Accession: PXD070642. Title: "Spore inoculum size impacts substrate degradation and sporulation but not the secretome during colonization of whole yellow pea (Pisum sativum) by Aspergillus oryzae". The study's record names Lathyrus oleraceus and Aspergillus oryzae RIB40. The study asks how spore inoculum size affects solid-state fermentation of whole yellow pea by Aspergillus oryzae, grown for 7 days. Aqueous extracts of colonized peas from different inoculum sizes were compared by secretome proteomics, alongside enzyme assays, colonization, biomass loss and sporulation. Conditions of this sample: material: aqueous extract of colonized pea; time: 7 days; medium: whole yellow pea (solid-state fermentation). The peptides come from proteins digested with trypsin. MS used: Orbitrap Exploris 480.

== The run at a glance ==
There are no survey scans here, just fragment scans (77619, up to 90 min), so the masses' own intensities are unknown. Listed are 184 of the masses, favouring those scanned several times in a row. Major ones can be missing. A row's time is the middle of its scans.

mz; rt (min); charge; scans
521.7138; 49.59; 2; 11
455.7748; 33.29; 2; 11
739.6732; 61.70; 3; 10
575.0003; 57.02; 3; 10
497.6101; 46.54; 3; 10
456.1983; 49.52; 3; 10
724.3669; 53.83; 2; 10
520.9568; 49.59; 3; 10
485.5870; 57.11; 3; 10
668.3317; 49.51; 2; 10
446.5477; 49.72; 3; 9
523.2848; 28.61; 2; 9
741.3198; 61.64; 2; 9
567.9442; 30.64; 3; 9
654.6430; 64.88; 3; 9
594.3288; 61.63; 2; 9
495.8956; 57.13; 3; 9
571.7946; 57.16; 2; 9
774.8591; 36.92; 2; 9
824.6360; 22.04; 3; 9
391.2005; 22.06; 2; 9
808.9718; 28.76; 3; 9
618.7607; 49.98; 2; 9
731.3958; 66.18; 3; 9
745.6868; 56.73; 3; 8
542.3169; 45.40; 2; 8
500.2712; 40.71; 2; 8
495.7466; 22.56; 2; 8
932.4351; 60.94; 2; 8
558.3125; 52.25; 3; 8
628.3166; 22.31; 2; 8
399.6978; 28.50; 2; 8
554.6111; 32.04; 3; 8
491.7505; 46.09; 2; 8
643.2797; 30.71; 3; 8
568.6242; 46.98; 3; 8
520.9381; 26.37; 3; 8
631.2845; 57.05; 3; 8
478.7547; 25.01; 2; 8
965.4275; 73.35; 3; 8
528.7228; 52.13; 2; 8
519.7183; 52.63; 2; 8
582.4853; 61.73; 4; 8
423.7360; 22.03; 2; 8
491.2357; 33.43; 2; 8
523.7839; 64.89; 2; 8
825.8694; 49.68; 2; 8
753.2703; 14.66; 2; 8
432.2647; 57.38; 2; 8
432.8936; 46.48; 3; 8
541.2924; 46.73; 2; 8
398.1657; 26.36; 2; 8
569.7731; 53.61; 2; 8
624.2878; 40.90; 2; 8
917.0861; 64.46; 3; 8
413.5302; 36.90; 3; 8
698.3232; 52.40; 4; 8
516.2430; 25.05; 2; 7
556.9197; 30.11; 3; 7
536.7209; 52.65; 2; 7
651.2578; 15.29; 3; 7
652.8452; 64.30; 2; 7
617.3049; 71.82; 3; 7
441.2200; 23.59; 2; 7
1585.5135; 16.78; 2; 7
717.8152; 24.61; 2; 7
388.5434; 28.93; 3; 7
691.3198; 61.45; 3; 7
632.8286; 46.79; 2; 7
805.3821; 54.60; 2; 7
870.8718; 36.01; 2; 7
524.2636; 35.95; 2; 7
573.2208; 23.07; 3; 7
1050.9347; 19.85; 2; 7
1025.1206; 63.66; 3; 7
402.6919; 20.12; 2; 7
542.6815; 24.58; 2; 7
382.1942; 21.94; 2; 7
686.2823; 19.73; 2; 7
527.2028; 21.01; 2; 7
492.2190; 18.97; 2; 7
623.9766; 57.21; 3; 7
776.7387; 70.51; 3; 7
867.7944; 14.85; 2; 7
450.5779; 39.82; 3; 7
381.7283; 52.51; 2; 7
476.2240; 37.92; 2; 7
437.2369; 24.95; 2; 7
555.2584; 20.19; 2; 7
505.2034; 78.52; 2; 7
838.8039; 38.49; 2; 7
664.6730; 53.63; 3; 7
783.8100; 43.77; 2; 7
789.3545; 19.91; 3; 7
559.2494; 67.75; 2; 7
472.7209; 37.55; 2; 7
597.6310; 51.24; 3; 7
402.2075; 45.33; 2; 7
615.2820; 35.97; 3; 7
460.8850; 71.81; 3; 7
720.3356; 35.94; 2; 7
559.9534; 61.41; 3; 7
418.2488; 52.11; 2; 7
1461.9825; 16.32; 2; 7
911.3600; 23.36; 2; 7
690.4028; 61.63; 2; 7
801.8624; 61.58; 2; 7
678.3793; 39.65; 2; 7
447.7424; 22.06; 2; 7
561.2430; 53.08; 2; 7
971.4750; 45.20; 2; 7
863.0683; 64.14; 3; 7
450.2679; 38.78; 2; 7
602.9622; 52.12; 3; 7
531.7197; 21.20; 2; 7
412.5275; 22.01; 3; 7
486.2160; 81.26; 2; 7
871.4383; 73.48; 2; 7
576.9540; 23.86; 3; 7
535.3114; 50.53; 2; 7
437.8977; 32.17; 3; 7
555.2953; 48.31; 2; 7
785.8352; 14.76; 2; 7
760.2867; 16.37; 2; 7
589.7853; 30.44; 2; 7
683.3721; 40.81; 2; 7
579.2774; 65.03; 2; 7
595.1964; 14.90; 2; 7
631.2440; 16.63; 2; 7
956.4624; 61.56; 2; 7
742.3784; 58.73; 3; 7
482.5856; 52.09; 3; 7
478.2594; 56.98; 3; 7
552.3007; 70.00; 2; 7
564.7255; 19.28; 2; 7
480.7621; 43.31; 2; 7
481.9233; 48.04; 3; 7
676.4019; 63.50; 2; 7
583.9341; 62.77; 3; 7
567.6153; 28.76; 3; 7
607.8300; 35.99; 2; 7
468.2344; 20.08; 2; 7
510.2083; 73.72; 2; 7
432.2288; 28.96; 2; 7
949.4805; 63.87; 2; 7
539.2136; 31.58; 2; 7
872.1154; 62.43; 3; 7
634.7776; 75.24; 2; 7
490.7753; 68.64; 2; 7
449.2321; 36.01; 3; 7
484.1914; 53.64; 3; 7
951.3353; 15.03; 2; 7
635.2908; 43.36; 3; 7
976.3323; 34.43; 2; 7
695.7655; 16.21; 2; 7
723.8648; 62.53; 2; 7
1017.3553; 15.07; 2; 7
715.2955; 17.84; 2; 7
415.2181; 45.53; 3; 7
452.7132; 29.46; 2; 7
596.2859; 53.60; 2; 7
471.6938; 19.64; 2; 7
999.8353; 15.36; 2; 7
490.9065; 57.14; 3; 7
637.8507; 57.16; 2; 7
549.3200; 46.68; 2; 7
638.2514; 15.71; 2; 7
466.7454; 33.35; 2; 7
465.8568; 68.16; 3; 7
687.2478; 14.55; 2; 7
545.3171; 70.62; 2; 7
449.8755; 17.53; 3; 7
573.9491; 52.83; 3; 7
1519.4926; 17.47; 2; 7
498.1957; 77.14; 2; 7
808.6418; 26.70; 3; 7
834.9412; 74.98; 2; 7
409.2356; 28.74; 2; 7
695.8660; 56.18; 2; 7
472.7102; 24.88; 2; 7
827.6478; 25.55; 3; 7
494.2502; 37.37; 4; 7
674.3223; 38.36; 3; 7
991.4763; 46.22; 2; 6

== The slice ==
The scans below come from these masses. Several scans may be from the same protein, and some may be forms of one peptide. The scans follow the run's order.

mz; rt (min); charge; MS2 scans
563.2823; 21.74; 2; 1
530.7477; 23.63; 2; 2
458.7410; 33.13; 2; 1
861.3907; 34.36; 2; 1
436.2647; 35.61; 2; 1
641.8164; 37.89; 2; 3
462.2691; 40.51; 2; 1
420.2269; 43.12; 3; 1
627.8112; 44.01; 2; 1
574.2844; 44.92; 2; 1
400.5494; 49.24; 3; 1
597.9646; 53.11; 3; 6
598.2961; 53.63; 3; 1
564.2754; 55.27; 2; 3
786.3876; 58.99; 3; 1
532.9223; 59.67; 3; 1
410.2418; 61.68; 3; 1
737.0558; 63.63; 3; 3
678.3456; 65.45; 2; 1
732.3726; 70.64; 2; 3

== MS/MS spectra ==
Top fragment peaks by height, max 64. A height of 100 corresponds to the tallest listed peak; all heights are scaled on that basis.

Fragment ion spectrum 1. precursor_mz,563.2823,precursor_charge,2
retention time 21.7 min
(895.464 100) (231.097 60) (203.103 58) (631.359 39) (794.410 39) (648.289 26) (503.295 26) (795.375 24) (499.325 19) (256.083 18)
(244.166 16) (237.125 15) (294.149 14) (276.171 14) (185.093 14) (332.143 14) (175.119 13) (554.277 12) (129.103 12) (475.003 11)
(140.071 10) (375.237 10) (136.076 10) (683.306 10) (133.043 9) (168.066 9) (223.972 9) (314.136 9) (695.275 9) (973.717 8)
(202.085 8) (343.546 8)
Possible identities:
- TETYQQVTR | 99%
Assignments: immonium Y (136.076), y(1) (175.119), a(2) (203.103), b(2) (231.097), y(2) (276.171), b(3)-H2O (314.136), b(3) (332.143), y(3) (375.237), y(4) (503.295), prec-H2O^2+ (554.277), y(5) (631.359), y(6) (794.410), y(7) (895.464)

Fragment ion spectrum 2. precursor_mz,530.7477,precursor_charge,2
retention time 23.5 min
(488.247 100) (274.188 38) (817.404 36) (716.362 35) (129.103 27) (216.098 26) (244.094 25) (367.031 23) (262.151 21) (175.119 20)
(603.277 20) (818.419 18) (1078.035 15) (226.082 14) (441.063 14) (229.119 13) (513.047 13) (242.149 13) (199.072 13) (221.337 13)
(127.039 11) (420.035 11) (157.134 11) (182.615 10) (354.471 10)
Possible identities:
- NETLDPESR | 99%
Assignments: y(1) (175.119), a(2) (216.098), b(2)-H2O (226.082), internal LD (229.119), b(2) (244.094), y(2) (262.151), y(4) (488.247), y(5) (603.277), y(6) (716.362), y(7) (817.404)

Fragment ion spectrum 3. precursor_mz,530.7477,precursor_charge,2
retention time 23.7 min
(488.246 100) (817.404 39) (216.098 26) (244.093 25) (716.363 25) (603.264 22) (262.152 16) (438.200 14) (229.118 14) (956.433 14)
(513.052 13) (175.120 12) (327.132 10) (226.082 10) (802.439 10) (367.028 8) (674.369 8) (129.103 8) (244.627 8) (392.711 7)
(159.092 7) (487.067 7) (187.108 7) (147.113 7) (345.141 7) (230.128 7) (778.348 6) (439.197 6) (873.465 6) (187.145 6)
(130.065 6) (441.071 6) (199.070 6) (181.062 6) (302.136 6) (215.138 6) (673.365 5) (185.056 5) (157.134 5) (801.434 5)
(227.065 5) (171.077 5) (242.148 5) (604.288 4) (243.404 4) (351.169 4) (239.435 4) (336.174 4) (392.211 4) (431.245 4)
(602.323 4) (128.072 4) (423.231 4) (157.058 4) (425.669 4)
The same precursor as scan 2 and at about the same time. Shared peaks include scan 2's b(2), y(1), y(2), y(4), y(5), y(6) and y(7).
Possible identities:
- NETLDPESR | 99%
Assignments: y(1) (175.120), internal TL-CO (187.145), internal TL (215.138), a(2) (216.098), b(2)-H2O (226.082), b(2)-NH3 (227.065), internal LD (229.118), b(2) (244.093), y(4)^2+ (244.627), y(2) (262.152), y(5)^2+ (302.136), b(3)-H2O (327.132), b(3) (345.141), y(4) (488.246), y(5) (603.264), y(6) (716.363), y(7) (817.404)

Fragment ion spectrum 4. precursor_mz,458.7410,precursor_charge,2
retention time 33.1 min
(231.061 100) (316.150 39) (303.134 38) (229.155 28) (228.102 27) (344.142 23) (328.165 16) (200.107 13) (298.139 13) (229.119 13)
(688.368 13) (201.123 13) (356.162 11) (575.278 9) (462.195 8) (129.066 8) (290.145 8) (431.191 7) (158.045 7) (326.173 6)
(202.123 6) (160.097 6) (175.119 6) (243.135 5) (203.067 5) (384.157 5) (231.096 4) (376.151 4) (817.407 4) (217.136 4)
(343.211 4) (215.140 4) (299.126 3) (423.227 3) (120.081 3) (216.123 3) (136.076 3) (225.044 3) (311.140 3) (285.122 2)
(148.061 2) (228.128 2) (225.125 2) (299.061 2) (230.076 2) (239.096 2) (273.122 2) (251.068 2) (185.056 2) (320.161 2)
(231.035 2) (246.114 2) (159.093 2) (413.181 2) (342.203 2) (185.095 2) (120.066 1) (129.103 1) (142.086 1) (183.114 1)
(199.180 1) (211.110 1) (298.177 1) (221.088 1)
Possible identities:
- VEIIGDDR | 99%
Assignments: y(1) (175.119), a(2) (201.123), b(2)-H2O (211.110), b(2) (229.119), y(2)-NH3 (273.122), y(2) (290.145), b(3) (342.203), y(4) (462.195), y(5) (575.278), y(6) (688.368), y(7) (817.407)

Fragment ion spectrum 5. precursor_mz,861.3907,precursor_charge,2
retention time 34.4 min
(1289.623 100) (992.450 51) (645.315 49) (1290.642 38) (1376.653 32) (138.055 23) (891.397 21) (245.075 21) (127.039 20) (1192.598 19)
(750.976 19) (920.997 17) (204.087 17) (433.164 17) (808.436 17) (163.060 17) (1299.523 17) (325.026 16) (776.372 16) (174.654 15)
Possible identities:
- GSSNSPSITDC[+57.0215]QEAIR | 90%
Assignments: b(5) (433.164), y(11)^2+ (645.315), y(6) (776.372), y(7) (891.397), y(8) (992.450), y(11) (1289.623), y(12) (1376.653)

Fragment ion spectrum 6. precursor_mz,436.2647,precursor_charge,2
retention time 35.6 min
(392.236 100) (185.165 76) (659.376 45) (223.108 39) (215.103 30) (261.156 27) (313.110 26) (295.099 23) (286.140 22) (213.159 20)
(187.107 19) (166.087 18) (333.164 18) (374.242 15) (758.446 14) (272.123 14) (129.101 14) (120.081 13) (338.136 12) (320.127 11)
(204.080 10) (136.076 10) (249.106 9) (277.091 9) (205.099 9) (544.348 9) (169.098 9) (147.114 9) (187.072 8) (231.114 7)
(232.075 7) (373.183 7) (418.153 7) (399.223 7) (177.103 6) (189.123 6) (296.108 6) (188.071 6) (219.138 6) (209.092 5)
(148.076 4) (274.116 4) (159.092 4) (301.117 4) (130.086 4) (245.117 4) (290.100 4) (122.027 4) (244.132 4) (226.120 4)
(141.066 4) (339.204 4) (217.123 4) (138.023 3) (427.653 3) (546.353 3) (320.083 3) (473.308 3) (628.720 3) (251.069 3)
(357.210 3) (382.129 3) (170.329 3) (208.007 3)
Possible identities:
- LVDAVLNK | 99%
Assignments: y(1)-H2O (129.101), y(1)-NH3 (130.086), y(1) (147.114), a(2) (185.165), b(2) (213.159), y(2)-NH3 (244.132), y(2) (261.156), internal VDA (286.140), y(3)-NH3 (357.210), y(3) (374.242), b(4) (399.223), y(4) (473.308), y(5) (544.348), y(6) (659.376), y(7) (758.446)

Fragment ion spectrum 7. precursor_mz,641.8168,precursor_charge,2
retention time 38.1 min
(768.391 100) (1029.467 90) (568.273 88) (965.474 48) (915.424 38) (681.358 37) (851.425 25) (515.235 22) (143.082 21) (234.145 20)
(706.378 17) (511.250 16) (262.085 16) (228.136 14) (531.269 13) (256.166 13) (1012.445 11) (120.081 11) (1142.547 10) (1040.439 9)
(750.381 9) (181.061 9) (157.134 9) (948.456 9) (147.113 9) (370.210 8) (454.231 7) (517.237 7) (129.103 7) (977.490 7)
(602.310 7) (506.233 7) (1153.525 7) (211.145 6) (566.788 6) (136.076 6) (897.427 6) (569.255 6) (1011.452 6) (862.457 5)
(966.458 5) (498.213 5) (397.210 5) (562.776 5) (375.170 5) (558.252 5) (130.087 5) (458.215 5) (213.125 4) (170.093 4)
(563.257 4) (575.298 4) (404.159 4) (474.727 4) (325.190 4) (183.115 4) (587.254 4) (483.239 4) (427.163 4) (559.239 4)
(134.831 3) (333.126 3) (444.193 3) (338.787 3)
Possible identities:
- FHVMSINYGSK | 80%
- GTFDGVGASVASSK | 10%
Assignments, assuming the first: immonium F (120.081), y(1)-H2O (129.103), y(1)-NH3 (130.087), immonium Y (136.076), y(1) (147.113), y(2) (234.145), y(4) (454.231), y(5) (568.273), y(6) (681.358), y(7)-H2O (750.381), y(7) (768.391)
Probable second peptide in the scan: AAINM[+15.9949]SLGGGYSK [z=2] - b(2) (143.082), b(3) (256.166), b(4) (370.210), y(3) (397.210), y(5) (511.250), y(9) (915.424), y(10) (1029.467), y(11) (1142.547)

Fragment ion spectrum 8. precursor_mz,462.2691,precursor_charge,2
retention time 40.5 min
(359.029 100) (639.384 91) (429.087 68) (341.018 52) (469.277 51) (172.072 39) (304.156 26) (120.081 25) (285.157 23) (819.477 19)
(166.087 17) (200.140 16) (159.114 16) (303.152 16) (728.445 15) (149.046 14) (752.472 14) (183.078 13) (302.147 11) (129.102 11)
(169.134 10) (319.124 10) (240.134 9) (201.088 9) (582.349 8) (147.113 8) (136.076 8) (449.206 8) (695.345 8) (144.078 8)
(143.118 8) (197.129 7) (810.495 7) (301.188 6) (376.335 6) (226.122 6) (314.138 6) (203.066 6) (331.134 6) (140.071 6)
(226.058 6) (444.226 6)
Possible identities:
- NGLGLPAGPK | 98%
Assignments: y(1)-H2O (129.102), a(2) (144.078), y(1) (147.113), b(2) (172.072), b(3) (285.157), y(3) (301.188), y(5) (469.277), y(7) (639.384), y(8) (752.472)

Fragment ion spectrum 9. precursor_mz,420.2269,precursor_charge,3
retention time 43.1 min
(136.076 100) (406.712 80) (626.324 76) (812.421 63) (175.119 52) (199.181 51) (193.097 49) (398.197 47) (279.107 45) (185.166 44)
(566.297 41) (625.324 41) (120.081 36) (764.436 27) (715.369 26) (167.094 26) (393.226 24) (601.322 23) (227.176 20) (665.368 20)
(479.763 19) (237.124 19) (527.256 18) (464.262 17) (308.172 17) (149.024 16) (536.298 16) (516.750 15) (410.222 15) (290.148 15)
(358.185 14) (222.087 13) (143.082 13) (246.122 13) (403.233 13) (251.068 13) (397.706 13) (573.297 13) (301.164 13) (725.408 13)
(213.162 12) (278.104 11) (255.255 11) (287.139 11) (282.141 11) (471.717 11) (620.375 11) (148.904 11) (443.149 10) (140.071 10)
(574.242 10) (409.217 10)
Possible identities:
- LLGYPNHAAFR | 99%
Assignments: immonium F (120.081), immonium Y (136.076), internal AA (143.082), y(1) (175.119), a(2) (199.181), b(2) (227.176), internal AAF (290.148), y(5)^2+ (301.164), y(6)^2+ (358.185), y(3) (393.226), y(7)-NH3^2+ (398.197), y(7)^2+ (406.712), y(4) (464.262), y(9)^2+ (516.750), y(10)^2+ (573.297), y(5) (601.322), y(6) (715.369), y(7) (812.421)

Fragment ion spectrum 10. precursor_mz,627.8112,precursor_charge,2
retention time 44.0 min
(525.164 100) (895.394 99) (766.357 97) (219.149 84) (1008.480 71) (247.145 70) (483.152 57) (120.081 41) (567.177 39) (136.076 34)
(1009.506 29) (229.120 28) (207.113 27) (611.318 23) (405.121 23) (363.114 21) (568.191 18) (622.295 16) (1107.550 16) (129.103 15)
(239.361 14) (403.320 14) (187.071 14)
Possible identities:
- FVIEGSSSIC[+57.0215]R | 99%
Assignments: immonium F (120.081), internal EG (187.071), a(2) (219.149), b(2) (247.145), y(5) (622.295), y(7) (766.357), y(8) (895.394), y(9) (1008.480), y(10) (1107.550)

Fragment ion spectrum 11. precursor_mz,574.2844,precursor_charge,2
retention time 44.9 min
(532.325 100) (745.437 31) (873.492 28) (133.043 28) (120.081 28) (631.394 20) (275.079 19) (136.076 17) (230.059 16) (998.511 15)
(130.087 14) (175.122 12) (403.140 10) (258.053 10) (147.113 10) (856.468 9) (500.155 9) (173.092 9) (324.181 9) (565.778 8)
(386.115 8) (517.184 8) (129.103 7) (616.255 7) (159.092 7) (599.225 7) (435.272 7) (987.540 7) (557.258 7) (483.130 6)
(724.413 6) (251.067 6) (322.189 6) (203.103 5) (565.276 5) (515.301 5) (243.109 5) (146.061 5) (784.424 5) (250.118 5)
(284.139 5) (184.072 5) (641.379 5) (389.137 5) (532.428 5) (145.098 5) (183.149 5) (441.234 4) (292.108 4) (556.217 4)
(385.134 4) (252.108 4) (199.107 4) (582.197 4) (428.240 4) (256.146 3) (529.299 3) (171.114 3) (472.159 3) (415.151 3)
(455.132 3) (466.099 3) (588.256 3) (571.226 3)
Possible identities:
- C[+57.0215]NQNVPLFR | 99%
Assignments: immonium F (120.081), a(1) (133.043), y(1) (175.122), internal NQ (243.109), b(2)-NH3 (258.053), b(2) (275.079), y(2) (322.189), b(3)-NH3 (386.115), b(3) (403.140), y(3) (435.272), b(4)-NH3 (500.155), y(4)-NH3 (515.301), b(4) (517.184), y(4) (532.325), prec-NH3^2+ (565.778), a(5) (588.256), b(5)-NH3 (599.225), b(5) (616.255), y(5) (631.394), y(6) (745.437), y(7)-NH3 (856.468), y(7) (873.492), y(8) (987.540)

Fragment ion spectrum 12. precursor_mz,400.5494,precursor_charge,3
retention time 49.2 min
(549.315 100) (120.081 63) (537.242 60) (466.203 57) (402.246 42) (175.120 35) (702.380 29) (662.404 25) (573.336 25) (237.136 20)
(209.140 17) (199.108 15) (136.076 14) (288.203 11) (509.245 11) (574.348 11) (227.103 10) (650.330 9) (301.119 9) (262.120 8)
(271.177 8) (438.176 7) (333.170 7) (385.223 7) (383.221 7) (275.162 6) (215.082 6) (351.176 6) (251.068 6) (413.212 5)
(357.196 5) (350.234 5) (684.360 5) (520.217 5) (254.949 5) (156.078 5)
Possible identities:
- HVNDALFNLR with an M+1 precursor | 99%
Assignments: immonium F (120.081), y(1) (175.120), a(2) (209.140), b(2) (237.136), internal FN (262.120), y(2)-NH3 (271.177), y(4)^2+ (275.162), y(2) (288.203), b(3)-H2O (333.170), b(3) (351.176), y(3)-NH3 (385.223), y(3) (402.246), b(4) (466.203), a(5) (509.245), b(5)-NH3 (520.217), b(5) (537.242), y(4) (549.315), b(6) (650.330), y(5) (662.404)

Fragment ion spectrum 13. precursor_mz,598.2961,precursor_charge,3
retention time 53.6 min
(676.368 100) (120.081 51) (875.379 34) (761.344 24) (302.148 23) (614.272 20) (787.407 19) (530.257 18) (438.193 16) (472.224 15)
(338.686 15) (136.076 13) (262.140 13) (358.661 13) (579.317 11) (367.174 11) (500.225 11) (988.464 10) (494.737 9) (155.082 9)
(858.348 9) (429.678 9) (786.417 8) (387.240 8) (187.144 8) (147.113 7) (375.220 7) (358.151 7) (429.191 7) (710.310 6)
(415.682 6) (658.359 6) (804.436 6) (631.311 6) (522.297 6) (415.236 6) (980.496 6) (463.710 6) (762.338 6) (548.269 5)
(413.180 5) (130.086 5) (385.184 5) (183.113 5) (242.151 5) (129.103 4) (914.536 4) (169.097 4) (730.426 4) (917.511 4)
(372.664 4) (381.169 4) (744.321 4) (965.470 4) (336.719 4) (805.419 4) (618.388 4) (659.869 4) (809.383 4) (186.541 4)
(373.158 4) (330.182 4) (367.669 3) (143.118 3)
Possible identities:
- YGHAANFNLQPGFIDK with an M+1 precursor | 99%
Assignments: immonium F (120.081), y(1)-H2O (129.103), y(1)-NH3 (130.086), immonium Y (136.076), y(1) (147.113), internal PG (155.082), internal LQ (242.151), y(2) (262.140), internal PGF (302.148), y(6)^2+ (338.686), b(3) (358.151), b(7)-NH3^2+ (372.664), y(3) (375.220), b(7)^2+ (381.169), internal PGFI (415.236), b(4) (429.191), b(8)-NH3^2+ (429.678), b(8)^2+ (438.193), b(9)^2+ (494.737), b(5) (500.225), y(4) (522.297), y(5) (579.317), b(6) (614.272), y(6)-H2O (658.359), y(6) (676.368), b(7)-NH3 (744.321), b(7) (761.344), y(14)^2+ (786.417), y(7)-NH3 (787.407), y(7) (804.436), b(8)-NH3 (858.348), b(8) (875.379), y(8) (917.511), b(9) (988.464)

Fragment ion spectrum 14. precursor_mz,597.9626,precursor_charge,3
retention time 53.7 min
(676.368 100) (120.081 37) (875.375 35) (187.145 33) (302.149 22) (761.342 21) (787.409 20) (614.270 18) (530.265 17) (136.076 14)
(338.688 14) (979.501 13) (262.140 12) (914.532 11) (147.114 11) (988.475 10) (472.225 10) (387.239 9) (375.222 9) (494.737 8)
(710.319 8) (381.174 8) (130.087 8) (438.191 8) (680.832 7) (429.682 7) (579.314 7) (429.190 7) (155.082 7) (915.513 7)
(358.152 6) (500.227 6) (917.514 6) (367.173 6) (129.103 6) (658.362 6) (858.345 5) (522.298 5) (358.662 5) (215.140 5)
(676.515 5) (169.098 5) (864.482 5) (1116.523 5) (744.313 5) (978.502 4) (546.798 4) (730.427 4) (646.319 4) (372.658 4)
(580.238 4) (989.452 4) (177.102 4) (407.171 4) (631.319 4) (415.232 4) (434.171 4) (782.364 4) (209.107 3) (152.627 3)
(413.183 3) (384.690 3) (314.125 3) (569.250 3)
Possible identities:
- YGHAANFNLQPGFIDK | 99%
Assignments: immonium F (120.081), y(1)-H2O (129.103), y(1)-NH3 (130.087), immonium Y (136.076), y(1) (147.114), internal PG (155.082), y(2) (262.140), internal PGF (302.149), y(6)^2+ (338.688), b(3) (358.152), b(7)-NH3^2+ (372.658), y(3) (375.222), b(7)^2+ (381.174), internal PGFI (415.232), b(4) (429.190), b(8)-NH3^2+ (429.682), b(8)^2+ (438.191), b(9)^2+ (494.737), b(5) (500.227), y(4) (522.298), internal PGFID (530.265), y(5) (579.314), b(6) (614.270), y(6)-H2O (658.362), y(6) (676.368), b(7)-NH3 (744.313), b(7) (761.342), y(7)-NH3 (787.409), b(8)-NH3 (858.345), b(8) (875.375), y(8) (917.514), b(9) (988.475), b(10) (1116.523)

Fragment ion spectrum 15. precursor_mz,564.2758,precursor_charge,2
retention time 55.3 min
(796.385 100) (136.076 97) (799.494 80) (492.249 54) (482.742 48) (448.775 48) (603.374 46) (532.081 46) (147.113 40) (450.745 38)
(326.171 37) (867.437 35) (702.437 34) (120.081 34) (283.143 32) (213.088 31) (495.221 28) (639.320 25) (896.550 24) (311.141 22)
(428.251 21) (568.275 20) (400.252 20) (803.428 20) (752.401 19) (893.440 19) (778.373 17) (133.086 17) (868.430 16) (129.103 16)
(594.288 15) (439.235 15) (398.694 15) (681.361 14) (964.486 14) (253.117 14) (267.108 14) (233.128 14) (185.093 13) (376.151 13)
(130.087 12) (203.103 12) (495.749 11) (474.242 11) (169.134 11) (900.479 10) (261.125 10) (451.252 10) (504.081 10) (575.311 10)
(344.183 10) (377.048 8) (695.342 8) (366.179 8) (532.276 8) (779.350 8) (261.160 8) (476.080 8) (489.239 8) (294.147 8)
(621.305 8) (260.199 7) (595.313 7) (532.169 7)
Possible identities:
- YPDLFPTM[+15.9949]K | 99%
Assignments: immonium F (120.081), y(1)-H2O (129.103), y(1)-NH3 (130.087), immonium Y (136.076), y(1) (147.113), a(2) (233.128), b(2) (261.125), y(2) (294.147), internal PDL (326.171), b(3) (376.151), y(4)-CH4SO (428.251), y(8)-CH4SO^2+ (450.745), y(4)-H2O (474.242), y(8)^2+ (482.742), b(4) (489.239), y(4) (492.249), prec-CH4SO^2+ (532.276), y(5)-H2O (621.305), y(5) (639.320), y(6) (752.401), y(7)-CH4SO (803.428), y(7) (867.437), y(8)-CH4SO (900.479), y(8) (964.486)
Probable second peptide in the scan: TTVHELDPPVLETIK [z=3] - b(2) (203.103), y(2) (260.199), b(5) (568.275), y(5) (603.374), b(6) (681.361), y(6) (702.437), b(7) (796.385), y(7) (799.494), b(8) (893.440), y(8) (896.550)

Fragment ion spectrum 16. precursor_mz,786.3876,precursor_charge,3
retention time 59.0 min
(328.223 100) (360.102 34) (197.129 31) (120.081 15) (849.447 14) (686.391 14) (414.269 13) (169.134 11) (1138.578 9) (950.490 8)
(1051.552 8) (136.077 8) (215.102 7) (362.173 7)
Possible identities:
- VDFASLQSAATQSTTYSNAPAVK | 90%
Assignments: immonium F (120.081), immonium Y (136.077), b(2) (215.102), b(3) (362.173), y(4) (414.269), y(7) (686.391), y(8) (849.447), y(9) (950.490), y(10) (1051.552), y(11) (1138.578)

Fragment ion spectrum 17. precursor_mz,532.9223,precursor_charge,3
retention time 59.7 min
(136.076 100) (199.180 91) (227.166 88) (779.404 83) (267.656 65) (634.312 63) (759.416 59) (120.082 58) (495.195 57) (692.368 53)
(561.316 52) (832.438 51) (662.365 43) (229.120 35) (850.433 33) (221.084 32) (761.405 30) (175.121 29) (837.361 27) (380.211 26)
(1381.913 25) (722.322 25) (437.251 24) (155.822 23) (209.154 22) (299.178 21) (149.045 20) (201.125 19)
Possible identities:
- DGHNALNDPTSWLR with an M+1 precursor | 90%
Assignments: y(1) (175.121), y(6)^2+ (380.211), b(5) (495.195), y(4) (561.316), y(5) (662.365), b(7) (722.322), y(6) (759.416)

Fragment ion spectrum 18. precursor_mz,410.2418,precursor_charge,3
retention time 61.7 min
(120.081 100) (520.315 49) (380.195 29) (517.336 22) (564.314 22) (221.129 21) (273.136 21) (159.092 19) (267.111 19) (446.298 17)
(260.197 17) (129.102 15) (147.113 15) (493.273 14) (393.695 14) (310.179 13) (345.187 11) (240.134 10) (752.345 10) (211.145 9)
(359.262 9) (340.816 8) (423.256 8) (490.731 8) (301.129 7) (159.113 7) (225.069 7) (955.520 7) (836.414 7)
Possible identities:
- EHILAFASVLK with an M+1 precursor | 99%
Assignments: immonium F (120.081), y(1)-H2O (129.102), y(1) (147.113), y(2) (260.197), b(2) (267.111), y(3) (359.262), b(3) (380.195), y(4) (446.298), b(4) (493.273), y(5) (517.336), b(5) (564.314)

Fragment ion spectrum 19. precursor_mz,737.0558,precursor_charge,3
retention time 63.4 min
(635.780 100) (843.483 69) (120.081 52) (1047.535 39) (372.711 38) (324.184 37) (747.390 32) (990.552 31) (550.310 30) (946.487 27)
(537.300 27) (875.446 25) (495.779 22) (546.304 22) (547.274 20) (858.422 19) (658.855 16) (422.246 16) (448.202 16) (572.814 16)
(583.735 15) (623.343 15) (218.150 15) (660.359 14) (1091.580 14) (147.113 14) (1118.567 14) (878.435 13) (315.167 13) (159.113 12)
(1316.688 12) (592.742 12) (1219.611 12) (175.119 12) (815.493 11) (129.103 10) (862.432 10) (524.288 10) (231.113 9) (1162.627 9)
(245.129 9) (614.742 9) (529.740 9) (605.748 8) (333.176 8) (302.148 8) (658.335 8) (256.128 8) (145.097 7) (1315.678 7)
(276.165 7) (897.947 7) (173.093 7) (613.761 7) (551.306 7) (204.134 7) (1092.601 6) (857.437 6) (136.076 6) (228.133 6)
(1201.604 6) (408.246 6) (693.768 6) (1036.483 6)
Possible identities:
- RPPQAPPVFTATAQSIVDDAK | 99%
Assignments: immonium F (120.081), y(1)-H2O (129.103), internal TA-CO (145.097), y(1) (147.113), internal TA (173.093), y(2) (218.150), y(3)-H2O (315.167), b(6)^2+ (324.184), y(3) (333.176), b(7)^2+ (372.711), b(8)^2+ (422.246), y(4) (448.202), b(9)^2+ (495.779), b(10)-H2O^2+ (537.300), b(10)^2+ (546.304), y(5) (547.274), b(5) (550.310), b(11)-H2O^2+ (572.814), b(12)-H2O^2+ (623.343), b(13)-H2O^2+ (658.855), y(6) (660.359), y(7) (747.390), a(8) (815.493), b(8) (843.483), y(8)-H2O (857.437), y(8)-NH3 (858.422), y(8) (875.446), y(9) (946.487), b(9) (990.552), y(10) (1047.535), y(11) (1118.567), b(11) (1162.627), y(12)-H2O (1201.604), y(12) (1219.611)

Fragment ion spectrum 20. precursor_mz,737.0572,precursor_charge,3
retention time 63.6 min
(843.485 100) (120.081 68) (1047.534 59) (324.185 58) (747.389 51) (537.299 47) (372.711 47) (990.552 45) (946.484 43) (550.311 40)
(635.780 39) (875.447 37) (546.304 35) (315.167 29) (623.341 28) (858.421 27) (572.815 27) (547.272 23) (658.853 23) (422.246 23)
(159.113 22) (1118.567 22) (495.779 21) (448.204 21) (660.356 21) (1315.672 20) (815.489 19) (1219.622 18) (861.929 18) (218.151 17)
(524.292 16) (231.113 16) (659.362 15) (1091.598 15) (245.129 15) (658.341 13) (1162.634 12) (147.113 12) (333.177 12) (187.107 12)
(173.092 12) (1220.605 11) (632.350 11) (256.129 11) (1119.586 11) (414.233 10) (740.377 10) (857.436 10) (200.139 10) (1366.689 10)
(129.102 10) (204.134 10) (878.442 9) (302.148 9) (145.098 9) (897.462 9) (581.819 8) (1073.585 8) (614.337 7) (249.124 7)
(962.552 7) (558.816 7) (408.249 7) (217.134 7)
The same precursor as scan 19 and at about the same time. Recurring here: that scan's y(5), y(6), y(7), y(8), y(9), y(10), y(11) and y(12).
Possible identities:
- RPPQAPPVFTATAQSIVDDAK | 99%
Assignments: immonium F (120.081), y(1)-H2O (129.102), internal TA-CO (145.098), y(1) (147.113), internal TA (173.092), y(2)-H2O (200.139), y(2) (218.151), internal FT-H2O (231.113), internal FT (249.124), y(3)-H2O (315.167), b(6)^2+ (324.185), y(3) (333.177), b(7)^2+ (372.711), b(8)^2+ (422.246), y(4) (448.204), b(9)^2+ (495.779), b(10)-H2O^2+ (537.299), b(10)^2+ (546.304), y(5) (547.272), b(5) (550.311), b(11)-H2O^2+ (572.815), b(11)^2+ (581.819), b(12)-H2O^2+ (623.341), b(12)^2+ (632.350), y(6) (660.356), y(7) (747.389), a(8) (815.489), b(8) (843.485), y(8)-H2O (857.436), y(8)-NH3 (858.421), y(8) (875.447), y(9) (946.484), a(9) (962.552), b(9) (990.552), y(10) (1047.534), b(10)-H2O (1073.585), b(10) (1091.598), y(11) (1118.567), b(11) (1162.634), y(12) (1219.622), y(13) (1366.689)

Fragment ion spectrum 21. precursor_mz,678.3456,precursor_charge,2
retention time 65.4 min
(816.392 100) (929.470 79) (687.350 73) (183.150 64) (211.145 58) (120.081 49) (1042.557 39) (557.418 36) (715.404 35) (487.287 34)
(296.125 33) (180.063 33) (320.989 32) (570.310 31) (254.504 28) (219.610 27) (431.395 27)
Possible identities:
- ESPLIETYFTR | 99%
Assignments: immonium F (120.081), internal PL-CO (183.150), internal PL (211.145), b(3)-H2O (296.125), y(9)^2+ (570.310), y(5) (687.350), y(6) (816.392), y(7) (929.470), y(8) (1042.557)

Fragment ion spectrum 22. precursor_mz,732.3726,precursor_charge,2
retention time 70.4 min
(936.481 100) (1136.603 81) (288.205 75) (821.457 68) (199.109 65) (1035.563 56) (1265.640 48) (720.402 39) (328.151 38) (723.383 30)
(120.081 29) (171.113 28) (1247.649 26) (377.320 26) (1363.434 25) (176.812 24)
Possible identities:
- TPETVDTFLGDLR | 99%
Assignments: immonium F (120.081), a(2) (171.113), b(2) (199.109), y(2) (288.205), b(3) (328.151), y(6) (720.402), y(7) (821.457), y(8) (936.481), y(9) (1035.563), y(10) (1136.603), y(11)-H2O (1247.649), y(11) (1265.640)

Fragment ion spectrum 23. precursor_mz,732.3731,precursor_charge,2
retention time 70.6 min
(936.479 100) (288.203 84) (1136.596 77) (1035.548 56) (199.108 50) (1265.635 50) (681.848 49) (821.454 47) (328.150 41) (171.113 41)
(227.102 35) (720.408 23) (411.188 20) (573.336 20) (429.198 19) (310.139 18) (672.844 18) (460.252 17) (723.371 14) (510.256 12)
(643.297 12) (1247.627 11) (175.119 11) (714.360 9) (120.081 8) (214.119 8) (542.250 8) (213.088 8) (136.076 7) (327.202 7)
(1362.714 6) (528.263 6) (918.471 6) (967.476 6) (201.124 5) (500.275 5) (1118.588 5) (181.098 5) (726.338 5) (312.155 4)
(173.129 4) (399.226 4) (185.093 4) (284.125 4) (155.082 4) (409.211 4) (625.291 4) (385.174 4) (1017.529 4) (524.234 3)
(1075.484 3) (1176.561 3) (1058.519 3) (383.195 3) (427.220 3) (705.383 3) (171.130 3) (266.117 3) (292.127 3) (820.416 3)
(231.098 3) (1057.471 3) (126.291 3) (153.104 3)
The same precursor as scan 22 and at about the same time. Recurring here: that scan's b(3), y(2), y(6), y(7), y(8), y(9), y(10) and y(11).
Possible identities:
- TPETVDTFLGDLR | 99%
Assignments: immonium F (120.081), a(2) (171.113), internal TV-CO (173.129), y(1) (175.119), b(2)-H2O (181.098), b(2) (199.108), internal TV (201.124), internal ET-H2O (213.088), internal PE (227.102), internal ET (231.098), y(2) (288.203), b(3)-H2O (310.139), b(3) (328.150), internal LGDL (399.226), b(4)-H2O (411.188), internal PETV (427.220), b(4) (429.198), y(4) (460.252), a(5) (500.275), b(5)-H2O (510.256), b(5) (528.263), internal PETVD (542.250), y(5) (573.336), b(6) (643.297), y(12)-H2O^2+ (672.844), y(12)^2+ (681.848), y(6) (720.408), prec-H2O^2+ (723.371), b(7)-H2O (726.338), y(7) (821.454), y(8)-H2O (918.471), y(8) (936.479), y(9)-H2O (1017.529), y(9) (1035.548), y(10)-H2O (1118.588), y(10) (1136.596), y(11)-H2O (1247.627), y(11) (1265.635)

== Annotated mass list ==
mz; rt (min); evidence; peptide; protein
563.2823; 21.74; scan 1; TETYQQVTR; Glycogen debranching enzyme (Q2URC4)
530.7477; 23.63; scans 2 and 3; NETLDPESR; DNA, SC005 (Q2USE5)
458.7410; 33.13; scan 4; VEIIGDDR; DNA, SC005 (Q2USE5)
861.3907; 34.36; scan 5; GSSNSPSITDC[+57.0215]QEAIR; DNA, SC005 (Q2USY6)
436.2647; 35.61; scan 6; LVDAVLNK; DNA, SC005 (Q2USE5)
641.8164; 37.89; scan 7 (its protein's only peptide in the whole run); FHVMSINYGSK (uncertain); Ubiquitin-like protease family profile domain-containing protein (A0A9D5A1R4), if the peptide is right (rests on one peptide)
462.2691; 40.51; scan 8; NGLGLPAGPK; DNA, SC005 (Q2USE5)
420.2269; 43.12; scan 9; LLGYPNHAAFR; DNA, SC005 (Q2USE5)
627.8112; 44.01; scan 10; FVIEGSSSIC[+57.0215]R; Glycogen debranching enzyme (Q2URC4)
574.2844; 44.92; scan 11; C[+57.0215]NQNVPLFR; DNA, SC005 (Q2USE5)
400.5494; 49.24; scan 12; HVNDALFNLR with an M+1 precursor; DNA, SC005 (Q2USE5)
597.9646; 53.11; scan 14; YGHAANFNLQPGFIDK; DNA, SC005 (Q2USE5)
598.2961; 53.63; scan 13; YGHAANFNLQPGFIDK with an M+1 precursor; DNA, SC005 (Q2USE5)
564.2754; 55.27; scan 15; YPDLFPTM[+15.9949]K; DNA, SC005 (Q2USE5)
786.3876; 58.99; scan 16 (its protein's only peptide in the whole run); VDFASLQSAATQSTTYSNAPAVK; DNA, SC023 (Q2UH07) (rests on one peptide)
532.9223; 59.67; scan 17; DGHNALNDPTSWLR with an M+1 precursor; Glycogen debranching enzyme (Q2URC4)
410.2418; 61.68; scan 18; EHILAFASVLK with an M+1 precursor; Glycogen debranching enzyme (Q2URC4)
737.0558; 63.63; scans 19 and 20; RPPQAPPVFTATAQSIVDDAK; DNA, SC005 (Q2USE5)
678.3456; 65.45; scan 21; ESPLIETYFTR; Glycogen debranching enzyme (Q2URC4)
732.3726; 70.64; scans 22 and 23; TPETVDTFLGDLR; DNA, SC005 (Q2USE5)

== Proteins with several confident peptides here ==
- Scans 1, 10, 17, 18 and 21: 5 peptides of Glycogen debranching enzyme (AO090005000884, Q2URC4). These scans cover residues 39-49, 451-461, 986-999, 1113-1123 and 1472-1480 of its 1537 residues.
- Scans 2, 3, 4, 6, 8, 9, 11, 12, 13, 14, 15, 19, 20, 22 and 23: 11 peptides of DNA, SC005 (AO090005000457, Q2USE5). These scans cover residues 8-28, 112-128, 141-150, 214-222, 241-249, 261-271, 279-291, 374-381, 429-444 and 570-579 of its 716 residues.